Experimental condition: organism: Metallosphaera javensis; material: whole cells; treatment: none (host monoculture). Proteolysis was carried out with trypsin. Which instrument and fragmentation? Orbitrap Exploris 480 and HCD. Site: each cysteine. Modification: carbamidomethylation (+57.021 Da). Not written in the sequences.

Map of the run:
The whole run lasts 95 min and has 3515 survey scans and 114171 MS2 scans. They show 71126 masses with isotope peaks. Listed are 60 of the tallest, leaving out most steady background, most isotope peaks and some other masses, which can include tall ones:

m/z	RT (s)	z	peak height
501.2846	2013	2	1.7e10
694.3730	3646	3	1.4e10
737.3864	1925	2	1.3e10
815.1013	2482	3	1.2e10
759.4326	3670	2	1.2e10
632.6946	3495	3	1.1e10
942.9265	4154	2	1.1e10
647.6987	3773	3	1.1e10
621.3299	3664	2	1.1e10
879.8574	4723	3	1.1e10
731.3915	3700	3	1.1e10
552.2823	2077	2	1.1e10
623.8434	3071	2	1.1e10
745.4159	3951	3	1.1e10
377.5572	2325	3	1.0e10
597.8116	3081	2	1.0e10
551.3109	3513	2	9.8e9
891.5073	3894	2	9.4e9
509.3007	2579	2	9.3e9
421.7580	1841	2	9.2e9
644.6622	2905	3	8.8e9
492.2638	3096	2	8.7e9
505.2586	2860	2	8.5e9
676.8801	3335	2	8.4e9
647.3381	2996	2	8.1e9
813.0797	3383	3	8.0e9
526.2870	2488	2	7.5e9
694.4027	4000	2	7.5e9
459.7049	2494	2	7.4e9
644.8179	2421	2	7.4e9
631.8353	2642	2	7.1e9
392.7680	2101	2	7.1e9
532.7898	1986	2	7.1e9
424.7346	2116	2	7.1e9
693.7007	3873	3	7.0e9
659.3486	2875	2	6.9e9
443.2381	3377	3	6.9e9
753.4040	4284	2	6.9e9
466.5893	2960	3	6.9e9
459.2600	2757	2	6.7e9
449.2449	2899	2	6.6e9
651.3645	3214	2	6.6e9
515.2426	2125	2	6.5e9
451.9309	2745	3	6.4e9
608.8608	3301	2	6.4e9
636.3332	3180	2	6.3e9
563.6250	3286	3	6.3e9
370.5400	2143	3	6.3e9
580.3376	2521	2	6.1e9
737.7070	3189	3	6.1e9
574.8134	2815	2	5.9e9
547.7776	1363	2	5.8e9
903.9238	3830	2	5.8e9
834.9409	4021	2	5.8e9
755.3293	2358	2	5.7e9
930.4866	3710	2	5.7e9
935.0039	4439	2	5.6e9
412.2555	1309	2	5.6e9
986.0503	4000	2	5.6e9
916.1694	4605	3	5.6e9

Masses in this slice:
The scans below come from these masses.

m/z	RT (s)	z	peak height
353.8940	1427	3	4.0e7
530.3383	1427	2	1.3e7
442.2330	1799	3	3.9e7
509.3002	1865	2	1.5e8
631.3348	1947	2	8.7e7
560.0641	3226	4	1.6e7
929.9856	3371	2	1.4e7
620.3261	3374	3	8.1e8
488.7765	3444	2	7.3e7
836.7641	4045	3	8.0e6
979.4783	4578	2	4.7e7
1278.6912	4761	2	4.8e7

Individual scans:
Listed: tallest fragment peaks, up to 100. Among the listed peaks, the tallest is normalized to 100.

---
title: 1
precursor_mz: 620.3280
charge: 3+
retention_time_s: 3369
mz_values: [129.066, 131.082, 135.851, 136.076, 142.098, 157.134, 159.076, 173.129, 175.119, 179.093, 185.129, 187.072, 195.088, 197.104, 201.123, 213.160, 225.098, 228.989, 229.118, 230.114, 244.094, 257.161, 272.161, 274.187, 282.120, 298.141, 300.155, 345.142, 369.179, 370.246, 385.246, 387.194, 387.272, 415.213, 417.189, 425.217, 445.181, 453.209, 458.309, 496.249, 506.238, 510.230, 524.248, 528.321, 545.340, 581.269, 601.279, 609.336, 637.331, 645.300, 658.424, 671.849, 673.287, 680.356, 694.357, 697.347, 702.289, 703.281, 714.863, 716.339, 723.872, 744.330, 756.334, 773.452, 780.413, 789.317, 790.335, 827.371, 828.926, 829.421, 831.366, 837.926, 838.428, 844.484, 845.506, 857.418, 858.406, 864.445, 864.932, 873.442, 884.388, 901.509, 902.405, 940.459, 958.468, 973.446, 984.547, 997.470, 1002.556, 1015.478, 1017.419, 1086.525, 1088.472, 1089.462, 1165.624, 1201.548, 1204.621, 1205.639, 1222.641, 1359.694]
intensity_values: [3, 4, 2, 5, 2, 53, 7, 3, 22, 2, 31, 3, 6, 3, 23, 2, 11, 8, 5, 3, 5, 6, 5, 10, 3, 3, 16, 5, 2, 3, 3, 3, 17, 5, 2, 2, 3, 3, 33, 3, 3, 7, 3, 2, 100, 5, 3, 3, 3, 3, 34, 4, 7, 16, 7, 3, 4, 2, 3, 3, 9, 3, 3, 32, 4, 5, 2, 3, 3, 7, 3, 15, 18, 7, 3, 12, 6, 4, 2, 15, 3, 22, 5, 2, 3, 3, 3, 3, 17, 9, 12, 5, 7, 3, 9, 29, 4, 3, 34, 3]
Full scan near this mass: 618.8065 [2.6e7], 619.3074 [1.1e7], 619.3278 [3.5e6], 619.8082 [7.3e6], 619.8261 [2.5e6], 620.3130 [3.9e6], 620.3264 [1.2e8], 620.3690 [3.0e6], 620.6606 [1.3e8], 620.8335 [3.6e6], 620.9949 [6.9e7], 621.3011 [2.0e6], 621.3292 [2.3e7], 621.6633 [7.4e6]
Plausible peptides: {"LADISHGYTGADLSALVR": "almost certain"}
Fragment assignments: 129.066 is internal GA, 131.082 is internal TG-CO, 136.076 is Imm-Y, 157.134 is a2, 159.076 is internal TG, 173.129 is internal IS-CO, 175.119 is y1, 185.129 is b2, 187.072 is internal AD, 195.088 is internal HG, 197.104 is internal SH-CO, 201.123 is internal IS, 213.160 is internal LV, 225.098 is internal SH, 229.118 is internal DI, 230.114 is internal TGA, 244.094 is internal GAD, 257.161 is y2-NH3, 272.161 is a3, 274.187 is y2, 282.120 is internal SHG, 300.155 is b3, 345.142 is internal TGAD, 370.246 is y3-NH3, 385.246 is internal LSAL, 387.272 is y3, 445.181 is internal SHGY, 453.209 is internal DISH, 458.309 is y4, 545.340 is y5, 601.279 is b12++, 609.336 is a6, 637.331 is b6, 658.424 is y6, 671.849 is y13-NH3++, 680.356 is y13++, 694.357 is b7, 714.863 is y14-H2O++, 723.872 is y14++, 773.452 is y7, 780.413 is y15++, 828.926 is y16-H2O++, 829.421 is y16-NH3++, 837.926 is y16++, 838.428 is y16++ 13C, 844.484 is y8, 857.418 is b8, 864.445 is y17-H2O++, 864.932 is y17-NH3++, 873.442 is y17++, 901.509 is y9, 940.459 is b9-H2O, 958.468 is b9, 984.547 is y10-H2O, 997.470 is b10-H2O, 1002.556 is y10, 1015.478 is b10, 1086.525 is b11, 1165.624 is y11, 1201.548 is b12, 1204.621 is y12-H2O, 1222.641 is y12, 1359.694 is y13

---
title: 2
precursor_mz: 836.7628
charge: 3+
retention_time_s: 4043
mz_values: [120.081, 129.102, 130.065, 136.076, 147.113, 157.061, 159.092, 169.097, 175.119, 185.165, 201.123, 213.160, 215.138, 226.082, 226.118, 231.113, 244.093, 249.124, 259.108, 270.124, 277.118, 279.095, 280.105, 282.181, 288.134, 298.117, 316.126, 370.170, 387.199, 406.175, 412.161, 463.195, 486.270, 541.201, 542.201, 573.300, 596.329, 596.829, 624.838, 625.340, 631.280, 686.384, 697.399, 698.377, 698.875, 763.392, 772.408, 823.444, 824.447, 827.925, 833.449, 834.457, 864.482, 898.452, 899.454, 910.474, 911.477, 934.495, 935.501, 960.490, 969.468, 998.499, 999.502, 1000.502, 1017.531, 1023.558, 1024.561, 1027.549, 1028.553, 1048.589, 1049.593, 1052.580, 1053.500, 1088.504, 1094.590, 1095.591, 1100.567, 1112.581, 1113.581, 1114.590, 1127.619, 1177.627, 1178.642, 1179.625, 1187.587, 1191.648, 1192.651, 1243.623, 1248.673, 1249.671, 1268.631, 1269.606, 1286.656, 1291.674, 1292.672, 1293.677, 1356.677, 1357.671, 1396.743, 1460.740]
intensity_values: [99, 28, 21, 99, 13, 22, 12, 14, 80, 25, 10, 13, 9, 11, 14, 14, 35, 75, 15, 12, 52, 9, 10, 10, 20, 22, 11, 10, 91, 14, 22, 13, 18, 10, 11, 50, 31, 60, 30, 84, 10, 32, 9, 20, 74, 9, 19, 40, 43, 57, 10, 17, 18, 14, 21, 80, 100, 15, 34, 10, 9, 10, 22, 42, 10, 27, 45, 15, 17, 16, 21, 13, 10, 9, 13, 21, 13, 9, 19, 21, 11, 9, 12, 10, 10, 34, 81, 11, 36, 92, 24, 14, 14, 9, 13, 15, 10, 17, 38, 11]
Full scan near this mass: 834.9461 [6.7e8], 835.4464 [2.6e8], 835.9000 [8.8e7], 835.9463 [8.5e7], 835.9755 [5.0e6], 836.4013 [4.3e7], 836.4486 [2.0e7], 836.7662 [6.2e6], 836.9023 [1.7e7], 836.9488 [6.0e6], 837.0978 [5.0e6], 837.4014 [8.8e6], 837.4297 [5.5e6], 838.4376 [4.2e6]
Plausible peptides: unidentified

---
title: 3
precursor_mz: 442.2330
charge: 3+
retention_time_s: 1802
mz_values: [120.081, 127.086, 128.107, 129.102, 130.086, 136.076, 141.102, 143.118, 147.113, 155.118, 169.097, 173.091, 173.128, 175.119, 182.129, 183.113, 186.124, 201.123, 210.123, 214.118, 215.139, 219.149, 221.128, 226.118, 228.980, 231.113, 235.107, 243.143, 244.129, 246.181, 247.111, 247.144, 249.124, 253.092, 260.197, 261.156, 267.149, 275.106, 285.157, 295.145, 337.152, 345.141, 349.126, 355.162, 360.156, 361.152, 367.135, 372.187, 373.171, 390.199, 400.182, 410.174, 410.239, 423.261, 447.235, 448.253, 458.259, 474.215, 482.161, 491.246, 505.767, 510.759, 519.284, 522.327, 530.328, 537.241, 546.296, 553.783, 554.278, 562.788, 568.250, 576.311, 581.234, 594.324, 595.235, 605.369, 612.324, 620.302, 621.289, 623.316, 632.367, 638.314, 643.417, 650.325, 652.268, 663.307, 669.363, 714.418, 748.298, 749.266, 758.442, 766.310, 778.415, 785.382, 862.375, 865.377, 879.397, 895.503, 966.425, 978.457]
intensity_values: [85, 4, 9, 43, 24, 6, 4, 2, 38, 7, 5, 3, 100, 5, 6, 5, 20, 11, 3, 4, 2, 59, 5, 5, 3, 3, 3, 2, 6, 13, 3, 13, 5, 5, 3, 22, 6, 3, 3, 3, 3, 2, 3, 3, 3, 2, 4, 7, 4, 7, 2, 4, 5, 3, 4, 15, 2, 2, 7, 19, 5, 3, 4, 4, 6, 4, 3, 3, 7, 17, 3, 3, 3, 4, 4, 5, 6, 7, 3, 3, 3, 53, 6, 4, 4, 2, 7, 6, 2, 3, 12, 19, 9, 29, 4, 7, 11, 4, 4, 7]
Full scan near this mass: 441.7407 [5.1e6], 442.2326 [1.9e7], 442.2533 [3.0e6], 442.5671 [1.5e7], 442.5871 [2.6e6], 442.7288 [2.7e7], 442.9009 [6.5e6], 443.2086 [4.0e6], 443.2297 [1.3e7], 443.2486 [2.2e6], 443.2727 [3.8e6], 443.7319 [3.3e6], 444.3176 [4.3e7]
Plausible peptides: {"TVNDHDLGNIVK": "almost certain"}
Fragment assignments: 129.102 is y1-H2O, 130.086 is y1-NH3, 147.113 is y1, 173.128 is a2, 183.113 is b2-H2O, 201.123 is b2, 246.181 is y2, 285.157 is internal LGN, 367.135 is internal NDH, 400.182 is internal DLGN, 448.253 is y8++, 482.161 is internal NDHD, 505.767 is y9++, 530.328 is y5, 553.783 is y10-H2O++, 554.278 is y10-NH3++, 562.788 is y10++, 612.324 is y11++, 643.417 is y6, 758.442 is y7, 895.503 is y8, 966.425 is b9

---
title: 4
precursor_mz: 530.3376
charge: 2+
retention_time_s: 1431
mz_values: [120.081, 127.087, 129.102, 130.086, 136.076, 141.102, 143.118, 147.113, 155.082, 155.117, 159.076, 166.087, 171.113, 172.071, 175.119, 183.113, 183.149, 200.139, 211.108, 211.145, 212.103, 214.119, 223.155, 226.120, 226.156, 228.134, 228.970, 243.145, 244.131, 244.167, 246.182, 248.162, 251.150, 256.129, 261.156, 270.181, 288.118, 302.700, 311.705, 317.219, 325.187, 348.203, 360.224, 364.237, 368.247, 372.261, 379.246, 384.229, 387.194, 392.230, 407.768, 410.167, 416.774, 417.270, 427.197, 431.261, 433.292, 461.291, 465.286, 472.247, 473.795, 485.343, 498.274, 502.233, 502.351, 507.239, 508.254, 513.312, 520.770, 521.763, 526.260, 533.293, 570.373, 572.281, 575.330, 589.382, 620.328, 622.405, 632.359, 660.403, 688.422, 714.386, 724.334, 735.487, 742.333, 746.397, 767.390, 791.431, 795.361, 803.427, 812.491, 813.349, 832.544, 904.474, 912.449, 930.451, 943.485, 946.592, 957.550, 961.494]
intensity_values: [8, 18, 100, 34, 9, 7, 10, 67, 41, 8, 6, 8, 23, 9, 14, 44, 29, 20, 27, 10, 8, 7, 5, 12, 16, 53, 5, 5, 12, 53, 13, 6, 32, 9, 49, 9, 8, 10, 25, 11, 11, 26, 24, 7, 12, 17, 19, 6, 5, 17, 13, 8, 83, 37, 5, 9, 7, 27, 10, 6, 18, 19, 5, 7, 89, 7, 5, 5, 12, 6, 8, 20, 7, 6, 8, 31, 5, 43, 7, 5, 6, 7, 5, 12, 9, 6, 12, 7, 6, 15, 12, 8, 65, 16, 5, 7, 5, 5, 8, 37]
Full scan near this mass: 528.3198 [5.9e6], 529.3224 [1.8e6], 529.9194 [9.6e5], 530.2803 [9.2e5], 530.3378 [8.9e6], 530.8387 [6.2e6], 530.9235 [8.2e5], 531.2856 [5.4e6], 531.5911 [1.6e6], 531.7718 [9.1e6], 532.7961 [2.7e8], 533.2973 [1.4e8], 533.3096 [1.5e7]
Plausible peptides: {"LNPLHLKPK": "almost certain"}
Fragment assignments: 129.102 is y1-H2O, 130.086 is y1-NH3, 147.113 is y1, 200.139 is a2, 211.108 is b2-NH3, 226.156 is y2-H2O, 228.134 is b2, 244.167 is y2, 311.705 is y5++, 325.187 is b3, 348.203 is internal PLH, 364.237 is internal LHL, 368.247 is y6++, 372.261 is y3, 379.246 is internal HLK, 416.774 is y7++, 465.286 is y8-NH3++, 473.795 is y8++, 485.343 is y4, 575.330 is b5, 589.382 is internal PLHLK, 622.405 is y5, 735.487 is y6, 832.544 is y7, 946.592 is y8
Further peaks fit a co-eluting peptide: KYFITGSDK, 2+, precursor 529.78. Ions: 507.239 is y5, 620.328 is y6, 767.390 is y7, 912.449 is b8, 930.451 is y8

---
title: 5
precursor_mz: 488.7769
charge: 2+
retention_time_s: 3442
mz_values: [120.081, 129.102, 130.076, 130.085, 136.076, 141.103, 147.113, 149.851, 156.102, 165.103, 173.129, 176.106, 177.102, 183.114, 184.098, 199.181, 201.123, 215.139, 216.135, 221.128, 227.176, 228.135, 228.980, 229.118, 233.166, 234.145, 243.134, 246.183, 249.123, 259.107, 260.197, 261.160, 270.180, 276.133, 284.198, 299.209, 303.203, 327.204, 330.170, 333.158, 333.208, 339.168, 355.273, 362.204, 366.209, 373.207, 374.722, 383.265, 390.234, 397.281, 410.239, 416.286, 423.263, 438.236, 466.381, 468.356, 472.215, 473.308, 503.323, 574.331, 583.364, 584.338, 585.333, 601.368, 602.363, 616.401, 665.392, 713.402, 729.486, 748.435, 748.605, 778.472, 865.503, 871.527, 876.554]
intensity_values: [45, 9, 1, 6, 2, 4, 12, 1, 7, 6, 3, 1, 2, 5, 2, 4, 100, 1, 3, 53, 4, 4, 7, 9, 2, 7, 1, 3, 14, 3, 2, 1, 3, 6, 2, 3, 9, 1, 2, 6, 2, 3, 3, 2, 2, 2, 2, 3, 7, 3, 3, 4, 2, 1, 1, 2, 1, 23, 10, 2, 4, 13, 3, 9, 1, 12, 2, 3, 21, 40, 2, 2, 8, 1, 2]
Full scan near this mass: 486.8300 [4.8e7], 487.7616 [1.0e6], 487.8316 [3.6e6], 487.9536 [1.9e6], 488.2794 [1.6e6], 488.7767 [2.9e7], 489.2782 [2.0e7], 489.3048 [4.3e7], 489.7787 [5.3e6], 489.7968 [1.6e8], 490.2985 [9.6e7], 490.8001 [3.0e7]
Plausible peptides: {"DIFQGLGVK": "almost certain"}
Fragment assignments: 120.081 is Imm-F, 129.102 is y1-H2O, 130.085 is y1-NH3, 147.113 is y1, 201.123 is a2, 228.135 is internal GLG, 229.118 is b2, 233.166 is internal IF-CO, 246.183 is y2, 261.160 is internal IF, 270.180 is internal LGV, 276.133 is internal FQ, 303.203 is y3, 327.204 is internal GLGV, 333.158 is internal FQG, 366.209 is y7-NH3++, 374.722 is y7++, 416.286 is y4, 473.308 is y5, 584.338 is y6-NH3, 601.368 is y6, 748.435 is y7
Further peaks fit a co-eluting peptide: TFLLLGVSK, 2+, precursor 489.30. Ions: 234.145 is y2, 249.123 is b2, 390.234 is y4, 616.401 is y6, 729.486 is y7, 876.554 is y8

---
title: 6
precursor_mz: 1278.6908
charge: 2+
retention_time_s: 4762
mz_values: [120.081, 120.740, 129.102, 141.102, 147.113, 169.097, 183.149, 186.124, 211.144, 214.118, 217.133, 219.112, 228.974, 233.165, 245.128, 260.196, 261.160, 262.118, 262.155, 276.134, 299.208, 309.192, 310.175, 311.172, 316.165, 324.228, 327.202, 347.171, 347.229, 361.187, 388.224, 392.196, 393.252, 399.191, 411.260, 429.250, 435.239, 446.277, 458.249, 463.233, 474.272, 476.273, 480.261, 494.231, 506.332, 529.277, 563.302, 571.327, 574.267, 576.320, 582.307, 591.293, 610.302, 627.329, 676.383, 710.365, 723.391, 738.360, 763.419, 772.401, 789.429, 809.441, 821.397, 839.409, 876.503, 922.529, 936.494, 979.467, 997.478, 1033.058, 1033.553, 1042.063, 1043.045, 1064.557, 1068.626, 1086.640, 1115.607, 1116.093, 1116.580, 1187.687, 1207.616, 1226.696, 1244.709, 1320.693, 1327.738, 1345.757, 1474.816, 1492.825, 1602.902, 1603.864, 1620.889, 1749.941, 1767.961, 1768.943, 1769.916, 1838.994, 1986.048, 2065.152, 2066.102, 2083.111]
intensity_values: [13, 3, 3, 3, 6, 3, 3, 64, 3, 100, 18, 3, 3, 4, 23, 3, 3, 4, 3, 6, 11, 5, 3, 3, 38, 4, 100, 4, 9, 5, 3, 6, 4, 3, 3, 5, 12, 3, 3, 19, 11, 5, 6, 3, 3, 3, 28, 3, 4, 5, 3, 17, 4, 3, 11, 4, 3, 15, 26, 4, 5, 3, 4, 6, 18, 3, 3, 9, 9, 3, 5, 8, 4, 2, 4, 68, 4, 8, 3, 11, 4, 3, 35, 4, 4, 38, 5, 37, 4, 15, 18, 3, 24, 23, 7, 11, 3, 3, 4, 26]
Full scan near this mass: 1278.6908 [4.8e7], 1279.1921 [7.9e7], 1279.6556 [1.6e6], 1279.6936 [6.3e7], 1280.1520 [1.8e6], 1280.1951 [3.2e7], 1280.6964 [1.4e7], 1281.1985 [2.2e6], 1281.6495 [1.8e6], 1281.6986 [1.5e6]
Plausible peptides: {"NVLFPFAFQFTGTPILSISESIK": "almost certain"}
Fragment assignments: 120.081 is Imm-F, 129.102 is y1-H2O, 147.113 is y1, 183.149 is internal PI-CO, 186.124 is a2, 211.144 is internal PI, 214.118 is b2, 217.133 is internal FP-CO, 219.112 is internal FA, 233.165 is internal LF-CO, 245.128 is internal FP, 260.196 is y2, 261.160 is internal LF, 276.134 is internal FQ, 299.208 is a3, 309.192 is b3-H2O, 310.175 is b3-NH3, 316.165 is internal PFA, 324.228 is internal PIL, 327.202 is b3, 347.171 is internal AFQ, 347.229 is y3, 392.196 is internal FPF, 411.260 is internal PILS, 446.277 is a4, 463.233 is internal FPFA, 474.272 is b4, 476.273 is y4, 563.302 is y5, 571.327 is b5, 591.293 is internal PFAFQ, 676.383 is y6, 738.360 is internal PFAFQF, 763.419 is y7, 772.401 is b7-NH3, 789.429 is b7, 876.503 is y8, 936.494 is b8, 1033.058 is y19-H2O++, 1033.553 is y19-NH3++, 1042.063 is y19++, 1064.557 is b9, 1068.626 is y10-H2O, 1086.640 is y10, 1187.687 is y11, 1226.696 is y12-H2O, 1244.709 is y12, 1327.738 is y13-H2O, 1345.757 is y13, 1474.816 is y14-H2O, 1492.825 is y14, 1603.864 is y15-NH3, 1620.889 is y15, 1749.941 is y16-H2O, 1767.961 is y16, 1838.994 is y17, 1986.048 is y18, 2066.102 is y19-NH3, 2083.111 is y19

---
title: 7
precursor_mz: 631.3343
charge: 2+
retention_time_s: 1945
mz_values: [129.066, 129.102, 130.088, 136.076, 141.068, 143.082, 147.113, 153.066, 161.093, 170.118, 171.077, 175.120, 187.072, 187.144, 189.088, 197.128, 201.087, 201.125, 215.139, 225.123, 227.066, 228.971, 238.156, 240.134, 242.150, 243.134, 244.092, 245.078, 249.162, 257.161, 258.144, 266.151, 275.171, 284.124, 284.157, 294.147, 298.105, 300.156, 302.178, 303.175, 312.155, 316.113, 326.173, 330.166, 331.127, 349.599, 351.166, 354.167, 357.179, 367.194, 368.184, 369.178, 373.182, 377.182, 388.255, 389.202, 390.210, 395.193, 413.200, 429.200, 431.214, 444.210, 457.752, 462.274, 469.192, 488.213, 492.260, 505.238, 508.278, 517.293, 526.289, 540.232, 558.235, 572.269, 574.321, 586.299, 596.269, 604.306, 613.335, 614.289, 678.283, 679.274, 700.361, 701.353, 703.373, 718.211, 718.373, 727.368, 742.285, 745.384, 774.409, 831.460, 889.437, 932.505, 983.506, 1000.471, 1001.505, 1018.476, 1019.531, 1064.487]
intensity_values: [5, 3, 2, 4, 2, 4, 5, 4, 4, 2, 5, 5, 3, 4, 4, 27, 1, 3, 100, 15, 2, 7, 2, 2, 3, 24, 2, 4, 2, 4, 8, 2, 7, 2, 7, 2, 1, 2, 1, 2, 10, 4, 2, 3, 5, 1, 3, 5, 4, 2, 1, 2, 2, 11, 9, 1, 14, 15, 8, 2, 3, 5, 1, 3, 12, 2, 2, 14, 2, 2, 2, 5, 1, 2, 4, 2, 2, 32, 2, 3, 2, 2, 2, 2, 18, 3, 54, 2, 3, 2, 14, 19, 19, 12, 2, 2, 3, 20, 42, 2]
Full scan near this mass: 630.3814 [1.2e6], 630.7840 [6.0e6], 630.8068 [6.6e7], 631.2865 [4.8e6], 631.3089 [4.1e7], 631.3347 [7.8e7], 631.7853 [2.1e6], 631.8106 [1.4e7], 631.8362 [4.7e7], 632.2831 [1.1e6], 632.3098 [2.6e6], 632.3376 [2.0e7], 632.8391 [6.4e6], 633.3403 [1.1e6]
Plausible peptides: {"EISTLSGGELQK": "almost certain"}
Fragment assignments: 129.102 is y1-H2O, 130.088 is y1-NH3, 147.113 is y1, 161.093 is internal ST-CO, 171.077 is internal ST-H2O, 187.072 is internal GE, 189.088 is internal ST, 201.125 is internal IS, 215.139 is a2, 225.123 is b2-H2O, 242.150 is internal LQ, 243.134 is b2, 244.092 is internal GGE, 257.161 is y2-H2O, 258.144 is y2-NH3, 275.171 is y2, 300.156 is internal GEL, 312.155 is b3-H2O, 330.166 is b3, 331.127 is internal SGGE, 357.179 is internal GGEL, 388.255 is y3, 389.202 is internal STLS, 413.200 is b4-H2O, 431.214 is b4, 457.752 is y9-H2O++, 517.293 is y4, 526.289 is b5-H2O, 574.321 is y5, 613.335 is y6-H2O, 700.361 is y7-H2O, 701.353 is y7-NH3, 718.373 is y7, 727.368 is b8-H2O, 831.460 is y8, 932.505 is y9, 1019.531 is y10

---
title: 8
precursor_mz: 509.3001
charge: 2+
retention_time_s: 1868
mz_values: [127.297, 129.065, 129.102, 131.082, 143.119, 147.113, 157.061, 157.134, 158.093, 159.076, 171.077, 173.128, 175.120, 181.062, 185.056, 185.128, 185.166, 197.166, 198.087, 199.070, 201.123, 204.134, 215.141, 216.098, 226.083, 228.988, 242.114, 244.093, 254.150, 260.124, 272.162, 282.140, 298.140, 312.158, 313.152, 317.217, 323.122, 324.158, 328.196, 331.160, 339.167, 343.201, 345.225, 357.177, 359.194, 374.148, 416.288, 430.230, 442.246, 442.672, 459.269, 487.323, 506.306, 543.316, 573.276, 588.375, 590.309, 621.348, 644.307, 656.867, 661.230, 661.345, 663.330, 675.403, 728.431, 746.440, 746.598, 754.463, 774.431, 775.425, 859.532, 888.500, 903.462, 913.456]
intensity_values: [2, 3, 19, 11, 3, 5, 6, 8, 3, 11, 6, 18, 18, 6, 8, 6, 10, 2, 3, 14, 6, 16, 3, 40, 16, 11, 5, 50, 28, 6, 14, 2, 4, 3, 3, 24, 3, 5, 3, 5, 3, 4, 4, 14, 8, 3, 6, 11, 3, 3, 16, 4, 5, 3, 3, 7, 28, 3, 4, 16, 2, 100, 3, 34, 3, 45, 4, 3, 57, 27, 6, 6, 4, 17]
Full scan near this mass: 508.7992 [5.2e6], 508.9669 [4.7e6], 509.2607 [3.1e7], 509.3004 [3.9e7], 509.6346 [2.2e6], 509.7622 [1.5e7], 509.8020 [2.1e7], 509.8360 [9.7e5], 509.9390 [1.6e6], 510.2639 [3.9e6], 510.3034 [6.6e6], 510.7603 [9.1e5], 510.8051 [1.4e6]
Plausible peptides: {"ASIASTAVIGK": "almost certain"}
Fragment assignments: 129.102 is y1-H2O, 131.082 is a2, 147.113 is y1, 159.076 is b2, 204.134 is y2, 242.114 is internal AST-H2O, 254.150 is b3-H2O, 260.124 is internal AST, 272.162 is b3, 317.217 is y3, 331.160 is internal ASTA, 343.201 is b4, 359.194 is internal SIAS, 416.288 is y4, 430.230 is b5, 487.323 is y5, 588.375 is y6, 675.403 is y7, 728.431 is y8-H2O, 746.440 is y8, 859.532 is y9

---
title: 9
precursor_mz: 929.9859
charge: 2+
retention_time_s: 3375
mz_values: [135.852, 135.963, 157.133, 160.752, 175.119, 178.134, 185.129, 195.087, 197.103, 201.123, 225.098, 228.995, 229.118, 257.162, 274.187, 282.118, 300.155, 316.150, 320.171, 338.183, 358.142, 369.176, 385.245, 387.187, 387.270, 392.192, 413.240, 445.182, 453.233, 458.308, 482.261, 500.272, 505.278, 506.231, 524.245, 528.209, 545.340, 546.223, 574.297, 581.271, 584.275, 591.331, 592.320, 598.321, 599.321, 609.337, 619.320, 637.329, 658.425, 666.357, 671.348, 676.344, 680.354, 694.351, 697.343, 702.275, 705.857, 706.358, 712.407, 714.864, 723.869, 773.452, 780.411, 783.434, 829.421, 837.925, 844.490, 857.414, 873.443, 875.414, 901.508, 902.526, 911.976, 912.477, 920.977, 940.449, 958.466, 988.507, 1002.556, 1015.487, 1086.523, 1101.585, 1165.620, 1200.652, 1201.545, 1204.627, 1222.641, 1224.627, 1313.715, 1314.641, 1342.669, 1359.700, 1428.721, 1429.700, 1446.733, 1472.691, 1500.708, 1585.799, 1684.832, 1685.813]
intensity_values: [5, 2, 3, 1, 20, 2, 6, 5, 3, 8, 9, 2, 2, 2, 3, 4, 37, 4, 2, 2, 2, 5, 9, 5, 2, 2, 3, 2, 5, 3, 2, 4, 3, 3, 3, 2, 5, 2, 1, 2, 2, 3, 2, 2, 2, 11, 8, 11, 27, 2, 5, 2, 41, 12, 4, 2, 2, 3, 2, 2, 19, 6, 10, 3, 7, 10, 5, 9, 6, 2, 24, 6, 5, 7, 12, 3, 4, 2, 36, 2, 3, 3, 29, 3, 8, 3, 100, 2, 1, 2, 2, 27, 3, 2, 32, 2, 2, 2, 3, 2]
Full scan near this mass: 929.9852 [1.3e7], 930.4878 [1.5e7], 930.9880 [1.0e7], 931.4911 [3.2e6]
Same neutral mass as scan 1, at another charge and at about the same time. Shared peaks include scan 1's y11, y12, y13, y13++, y14++, y15++, y16++ and y17++.
Plausible peptides: {"LADISHGYTGADLSALVR": "almost certain"}
Fragment assignments: 157.133 is a2, 175.119 is y1, 185.129 is b2, 195.087 is internal HG, 197.103 is internal SH-CO, 201.123 is internal IS, 225.098 is internal SH, 229.118 is internal DI, 257.162 is y2-NH3, 274.187 is y2, 282.118 is internal SHG, 300.155 is b3, 316.150 is internal DIS, 320.171 is internal ISH-H2O, 338.183 is internal ISH, 385.245 is a4, 387.187 is internal ADIS, 387.270 is y3, 413.240 is b4, 445.182 is internal SHGY, 458.308 is y4, 482.261 is b5-H2O, 500.272 is b5, 545.340 is y5, 609.337 is a6, 619.320 is b6-H2O, 637.329 is b6, 658.425 is y6, 666.357 is a7, 671.348 is y13-H2O++, 676.344 is b7-H2O, 680.354 is y13++, 694.351 is b7, 714.864 is y14-H2O++, 723.869 is y14++, 773.452 is y7, 780.411 is y15++, 829.421 is a8, 837.925 is y16++, 844.490 is y8, 857.414 is b8, 873.443 is y17++, 901.508 is y9, 920.977 is p-H2O++, 940.449 is b9-H2O, 958.466 is b9, 1002.556 is y10, 1015.487 is b10, 1086.523 is b11, 1165.620 is y11, 1201.545 is b12, 1204.627 is y12-H2O, 1222.641 is y12, 1314.641 is b13, 1342.669 is y13-NH3, 1359.700 is y13, 1428.721 is y14-H2O, 1429.700 is y14-NH3, 1446.733 is y14, 1472.691 is b15

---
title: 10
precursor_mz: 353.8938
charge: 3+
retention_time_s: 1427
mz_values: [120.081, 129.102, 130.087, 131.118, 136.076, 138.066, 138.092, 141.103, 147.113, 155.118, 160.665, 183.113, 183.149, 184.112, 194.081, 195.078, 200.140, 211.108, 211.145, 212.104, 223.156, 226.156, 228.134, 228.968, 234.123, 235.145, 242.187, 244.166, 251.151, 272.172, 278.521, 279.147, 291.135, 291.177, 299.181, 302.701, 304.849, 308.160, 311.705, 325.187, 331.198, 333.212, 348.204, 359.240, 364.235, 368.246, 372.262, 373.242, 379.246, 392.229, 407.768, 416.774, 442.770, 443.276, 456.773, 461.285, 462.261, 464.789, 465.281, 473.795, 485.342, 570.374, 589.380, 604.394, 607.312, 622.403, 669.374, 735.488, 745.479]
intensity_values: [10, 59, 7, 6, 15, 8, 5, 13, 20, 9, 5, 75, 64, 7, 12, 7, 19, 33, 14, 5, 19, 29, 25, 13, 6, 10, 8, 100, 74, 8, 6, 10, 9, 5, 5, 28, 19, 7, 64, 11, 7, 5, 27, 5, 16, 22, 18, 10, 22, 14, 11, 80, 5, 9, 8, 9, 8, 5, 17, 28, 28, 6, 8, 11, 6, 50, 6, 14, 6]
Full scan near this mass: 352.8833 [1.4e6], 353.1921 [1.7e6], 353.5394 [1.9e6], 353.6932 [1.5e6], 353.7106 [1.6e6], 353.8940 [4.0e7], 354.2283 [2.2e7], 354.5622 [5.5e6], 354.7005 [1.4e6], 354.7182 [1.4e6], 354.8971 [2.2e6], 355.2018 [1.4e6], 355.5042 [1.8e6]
Same neutral mass as scan 4, in a different charge state and at about the same time. Recurring here: that scan's y3, y4, y5, y5++, y6, y6++, y7++ and y8++.
Plausible peptides: {"LNPLHLKPK": "almost certain"}
Fragment assignments: 129.102 is y1-H2O, 130.087 is y1-NH3, 147.113 is y1, 183.149 is internal PL-CO, 200.140 is a2, 211.108 is b2-NH3, 211.145 is internal PL, 212.104 is internal NP, 223.156 is internal LH-CO, 226.156 is y2-H2O, 228.134 is b2, 242.187 is internal LK, 244.166 is y2, 251.151 is internal LH, 308.160 is b3-NH3, 311.705 is y5++, 325.187 is b3, 348.204 is internal PLH, 364.235 is internal LHL, 368.246 is y6++, 372.262 is y3, 379.246 is internal HLK, 416.774 is y7++, 461.285 is internal PLHL, 465.281 is y8-NH3++, 473.795 is y8++, 485.342 is y4, 589.380 is internal PLHLK, 622.403 is y5, 735.488 is y6

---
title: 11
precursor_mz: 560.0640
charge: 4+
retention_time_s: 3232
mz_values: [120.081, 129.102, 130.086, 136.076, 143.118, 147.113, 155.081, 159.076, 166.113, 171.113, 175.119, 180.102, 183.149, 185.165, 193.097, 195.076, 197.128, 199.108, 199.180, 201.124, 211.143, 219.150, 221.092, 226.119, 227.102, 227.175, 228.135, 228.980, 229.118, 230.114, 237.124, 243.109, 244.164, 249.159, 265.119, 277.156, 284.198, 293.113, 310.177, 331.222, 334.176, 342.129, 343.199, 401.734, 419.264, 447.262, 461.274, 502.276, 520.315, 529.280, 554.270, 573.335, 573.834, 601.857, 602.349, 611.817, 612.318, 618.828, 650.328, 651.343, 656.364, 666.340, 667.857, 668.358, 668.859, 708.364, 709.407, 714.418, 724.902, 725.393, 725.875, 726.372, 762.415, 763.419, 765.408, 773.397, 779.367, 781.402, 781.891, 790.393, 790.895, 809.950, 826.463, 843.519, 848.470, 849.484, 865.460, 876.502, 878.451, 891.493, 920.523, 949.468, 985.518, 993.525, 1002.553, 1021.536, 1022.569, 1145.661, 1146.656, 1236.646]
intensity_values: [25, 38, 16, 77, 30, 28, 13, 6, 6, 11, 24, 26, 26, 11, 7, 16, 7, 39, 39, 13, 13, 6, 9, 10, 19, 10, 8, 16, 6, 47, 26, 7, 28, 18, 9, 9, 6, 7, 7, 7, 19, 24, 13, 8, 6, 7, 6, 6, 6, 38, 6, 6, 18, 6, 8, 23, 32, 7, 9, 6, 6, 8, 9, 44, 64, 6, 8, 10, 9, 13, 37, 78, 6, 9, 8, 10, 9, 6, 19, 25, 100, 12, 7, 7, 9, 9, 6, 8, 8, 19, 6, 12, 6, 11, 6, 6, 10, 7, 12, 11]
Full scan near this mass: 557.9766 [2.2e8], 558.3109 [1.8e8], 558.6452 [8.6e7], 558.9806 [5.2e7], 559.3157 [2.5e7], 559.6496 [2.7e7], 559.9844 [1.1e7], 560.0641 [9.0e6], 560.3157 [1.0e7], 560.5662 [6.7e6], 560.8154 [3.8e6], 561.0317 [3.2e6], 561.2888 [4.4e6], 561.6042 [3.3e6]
Plausible peptides: {"TQLIYGIIVDKEVVHPGMPK": "almost certain"}
Fragment assignments: 129.102 is y1-H2O, 130.086 is y1-NH3, 136.076 is Imm-Y, 147.113 is y1, 230.114 is b2, 244.164 is y2, 284.198 is internal GII, 334.176 is internal IYG, 343.199 is b3, 447.262 is internal LIYG, 529.280 is y5, 618.828 is y11++, 666.340 is y6, 668.358 is y12++, 668.859 is y12++ 13C, 724.902 is y13++, 765.408 is y7, 809.950 is y15++, 891.493 is y16++, 993.525 is y9, 1236.646 is y11

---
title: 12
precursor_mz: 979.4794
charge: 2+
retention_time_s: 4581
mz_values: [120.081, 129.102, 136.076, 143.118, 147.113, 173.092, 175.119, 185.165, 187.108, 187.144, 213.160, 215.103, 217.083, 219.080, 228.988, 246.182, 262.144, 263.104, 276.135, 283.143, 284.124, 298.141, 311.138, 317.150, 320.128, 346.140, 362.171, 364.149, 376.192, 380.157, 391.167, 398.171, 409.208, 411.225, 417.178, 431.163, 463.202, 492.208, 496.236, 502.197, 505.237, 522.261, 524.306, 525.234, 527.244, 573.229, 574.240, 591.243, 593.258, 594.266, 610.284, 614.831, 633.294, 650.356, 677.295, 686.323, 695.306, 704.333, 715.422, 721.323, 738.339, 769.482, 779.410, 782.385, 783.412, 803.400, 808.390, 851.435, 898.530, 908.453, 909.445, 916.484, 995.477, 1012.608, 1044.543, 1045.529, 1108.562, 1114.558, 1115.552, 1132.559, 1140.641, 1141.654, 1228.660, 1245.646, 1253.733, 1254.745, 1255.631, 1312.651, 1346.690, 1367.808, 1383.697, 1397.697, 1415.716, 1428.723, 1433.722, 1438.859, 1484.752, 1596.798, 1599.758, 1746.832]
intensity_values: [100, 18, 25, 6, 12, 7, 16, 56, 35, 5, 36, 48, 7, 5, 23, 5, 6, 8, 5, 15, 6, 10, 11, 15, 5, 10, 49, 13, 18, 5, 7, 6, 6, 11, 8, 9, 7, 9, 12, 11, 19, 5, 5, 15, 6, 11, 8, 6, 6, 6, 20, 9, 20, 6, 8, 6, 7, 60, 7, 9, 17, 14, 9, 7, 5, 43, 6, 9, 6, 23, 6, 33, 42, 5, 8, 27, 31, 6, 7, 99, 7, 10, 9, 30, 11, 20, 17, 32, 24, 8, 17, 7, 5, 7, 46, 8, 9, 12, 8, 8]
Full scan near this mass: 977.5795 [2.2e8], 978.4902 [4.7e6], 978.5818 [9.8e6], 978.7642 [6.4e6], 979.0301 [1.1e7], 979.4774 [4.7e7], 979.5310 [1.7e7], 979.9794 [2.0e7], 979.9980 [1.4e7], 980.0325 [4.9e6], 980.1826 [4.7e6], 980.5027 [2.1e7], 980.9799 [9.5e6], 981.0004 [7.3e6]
Plausible peptides: {"DVFYSTISEIVAQENSR": "almost certain"}
Fragment assignments: 120.081 is Imm-F, 136.076 is Imm-Y, 175.119 is y1, 185.165 is internal IV-CO, 187.108 is a2, 213.160 is internal IV, 215.103 is b2, 217.083 is internal SE, 283.143 is internal FY-CO, 311.138 is internal FY, 362.171 is b3, 376.192 is y3, 380.157 is internal FYS-H2O, 398.171 is internal FYS, 505.237 is y4, 525.234 is b4, 633.294 is y5, 686.323 is y6-H2O, 695.306 is b6-H2O, 704.333 is y6, 803.400 is y7, 808.390 is b7-H2O, 916.484 is y8, 1045.529 is y9, 1114.558 is y10-H2O, 1115.552 is y10-H2O 13C, 1132.559 is y10, 1245.646 is y11, 1346.690 is y12, 1415.716 is y13-H2O, 1433.722 is y13, 1596.798 is y14

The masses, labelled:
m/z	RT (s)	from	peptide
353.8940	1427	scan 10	LNPLHLKPK
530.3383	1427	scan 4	LNPLHLKPK
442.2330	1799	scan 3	TVNDHDLGNIVK
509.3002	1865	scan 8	ASIASTAVIGK
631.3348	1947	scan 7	EISTLSGGELQK
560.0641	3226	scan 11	TQLIYGIIVDKEVVHPGMPK
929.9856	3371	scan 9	LADISHGYTGADLSALVR
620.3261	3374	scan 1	LADISHGYTGADLSALVR
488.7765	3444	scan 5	DIFQGLGVK
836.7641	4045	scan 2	unknown
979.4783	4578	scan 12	DVFYSTISEIVAQENSR
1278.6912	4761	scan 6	NVLFPFAFQFTGTPILSISESIK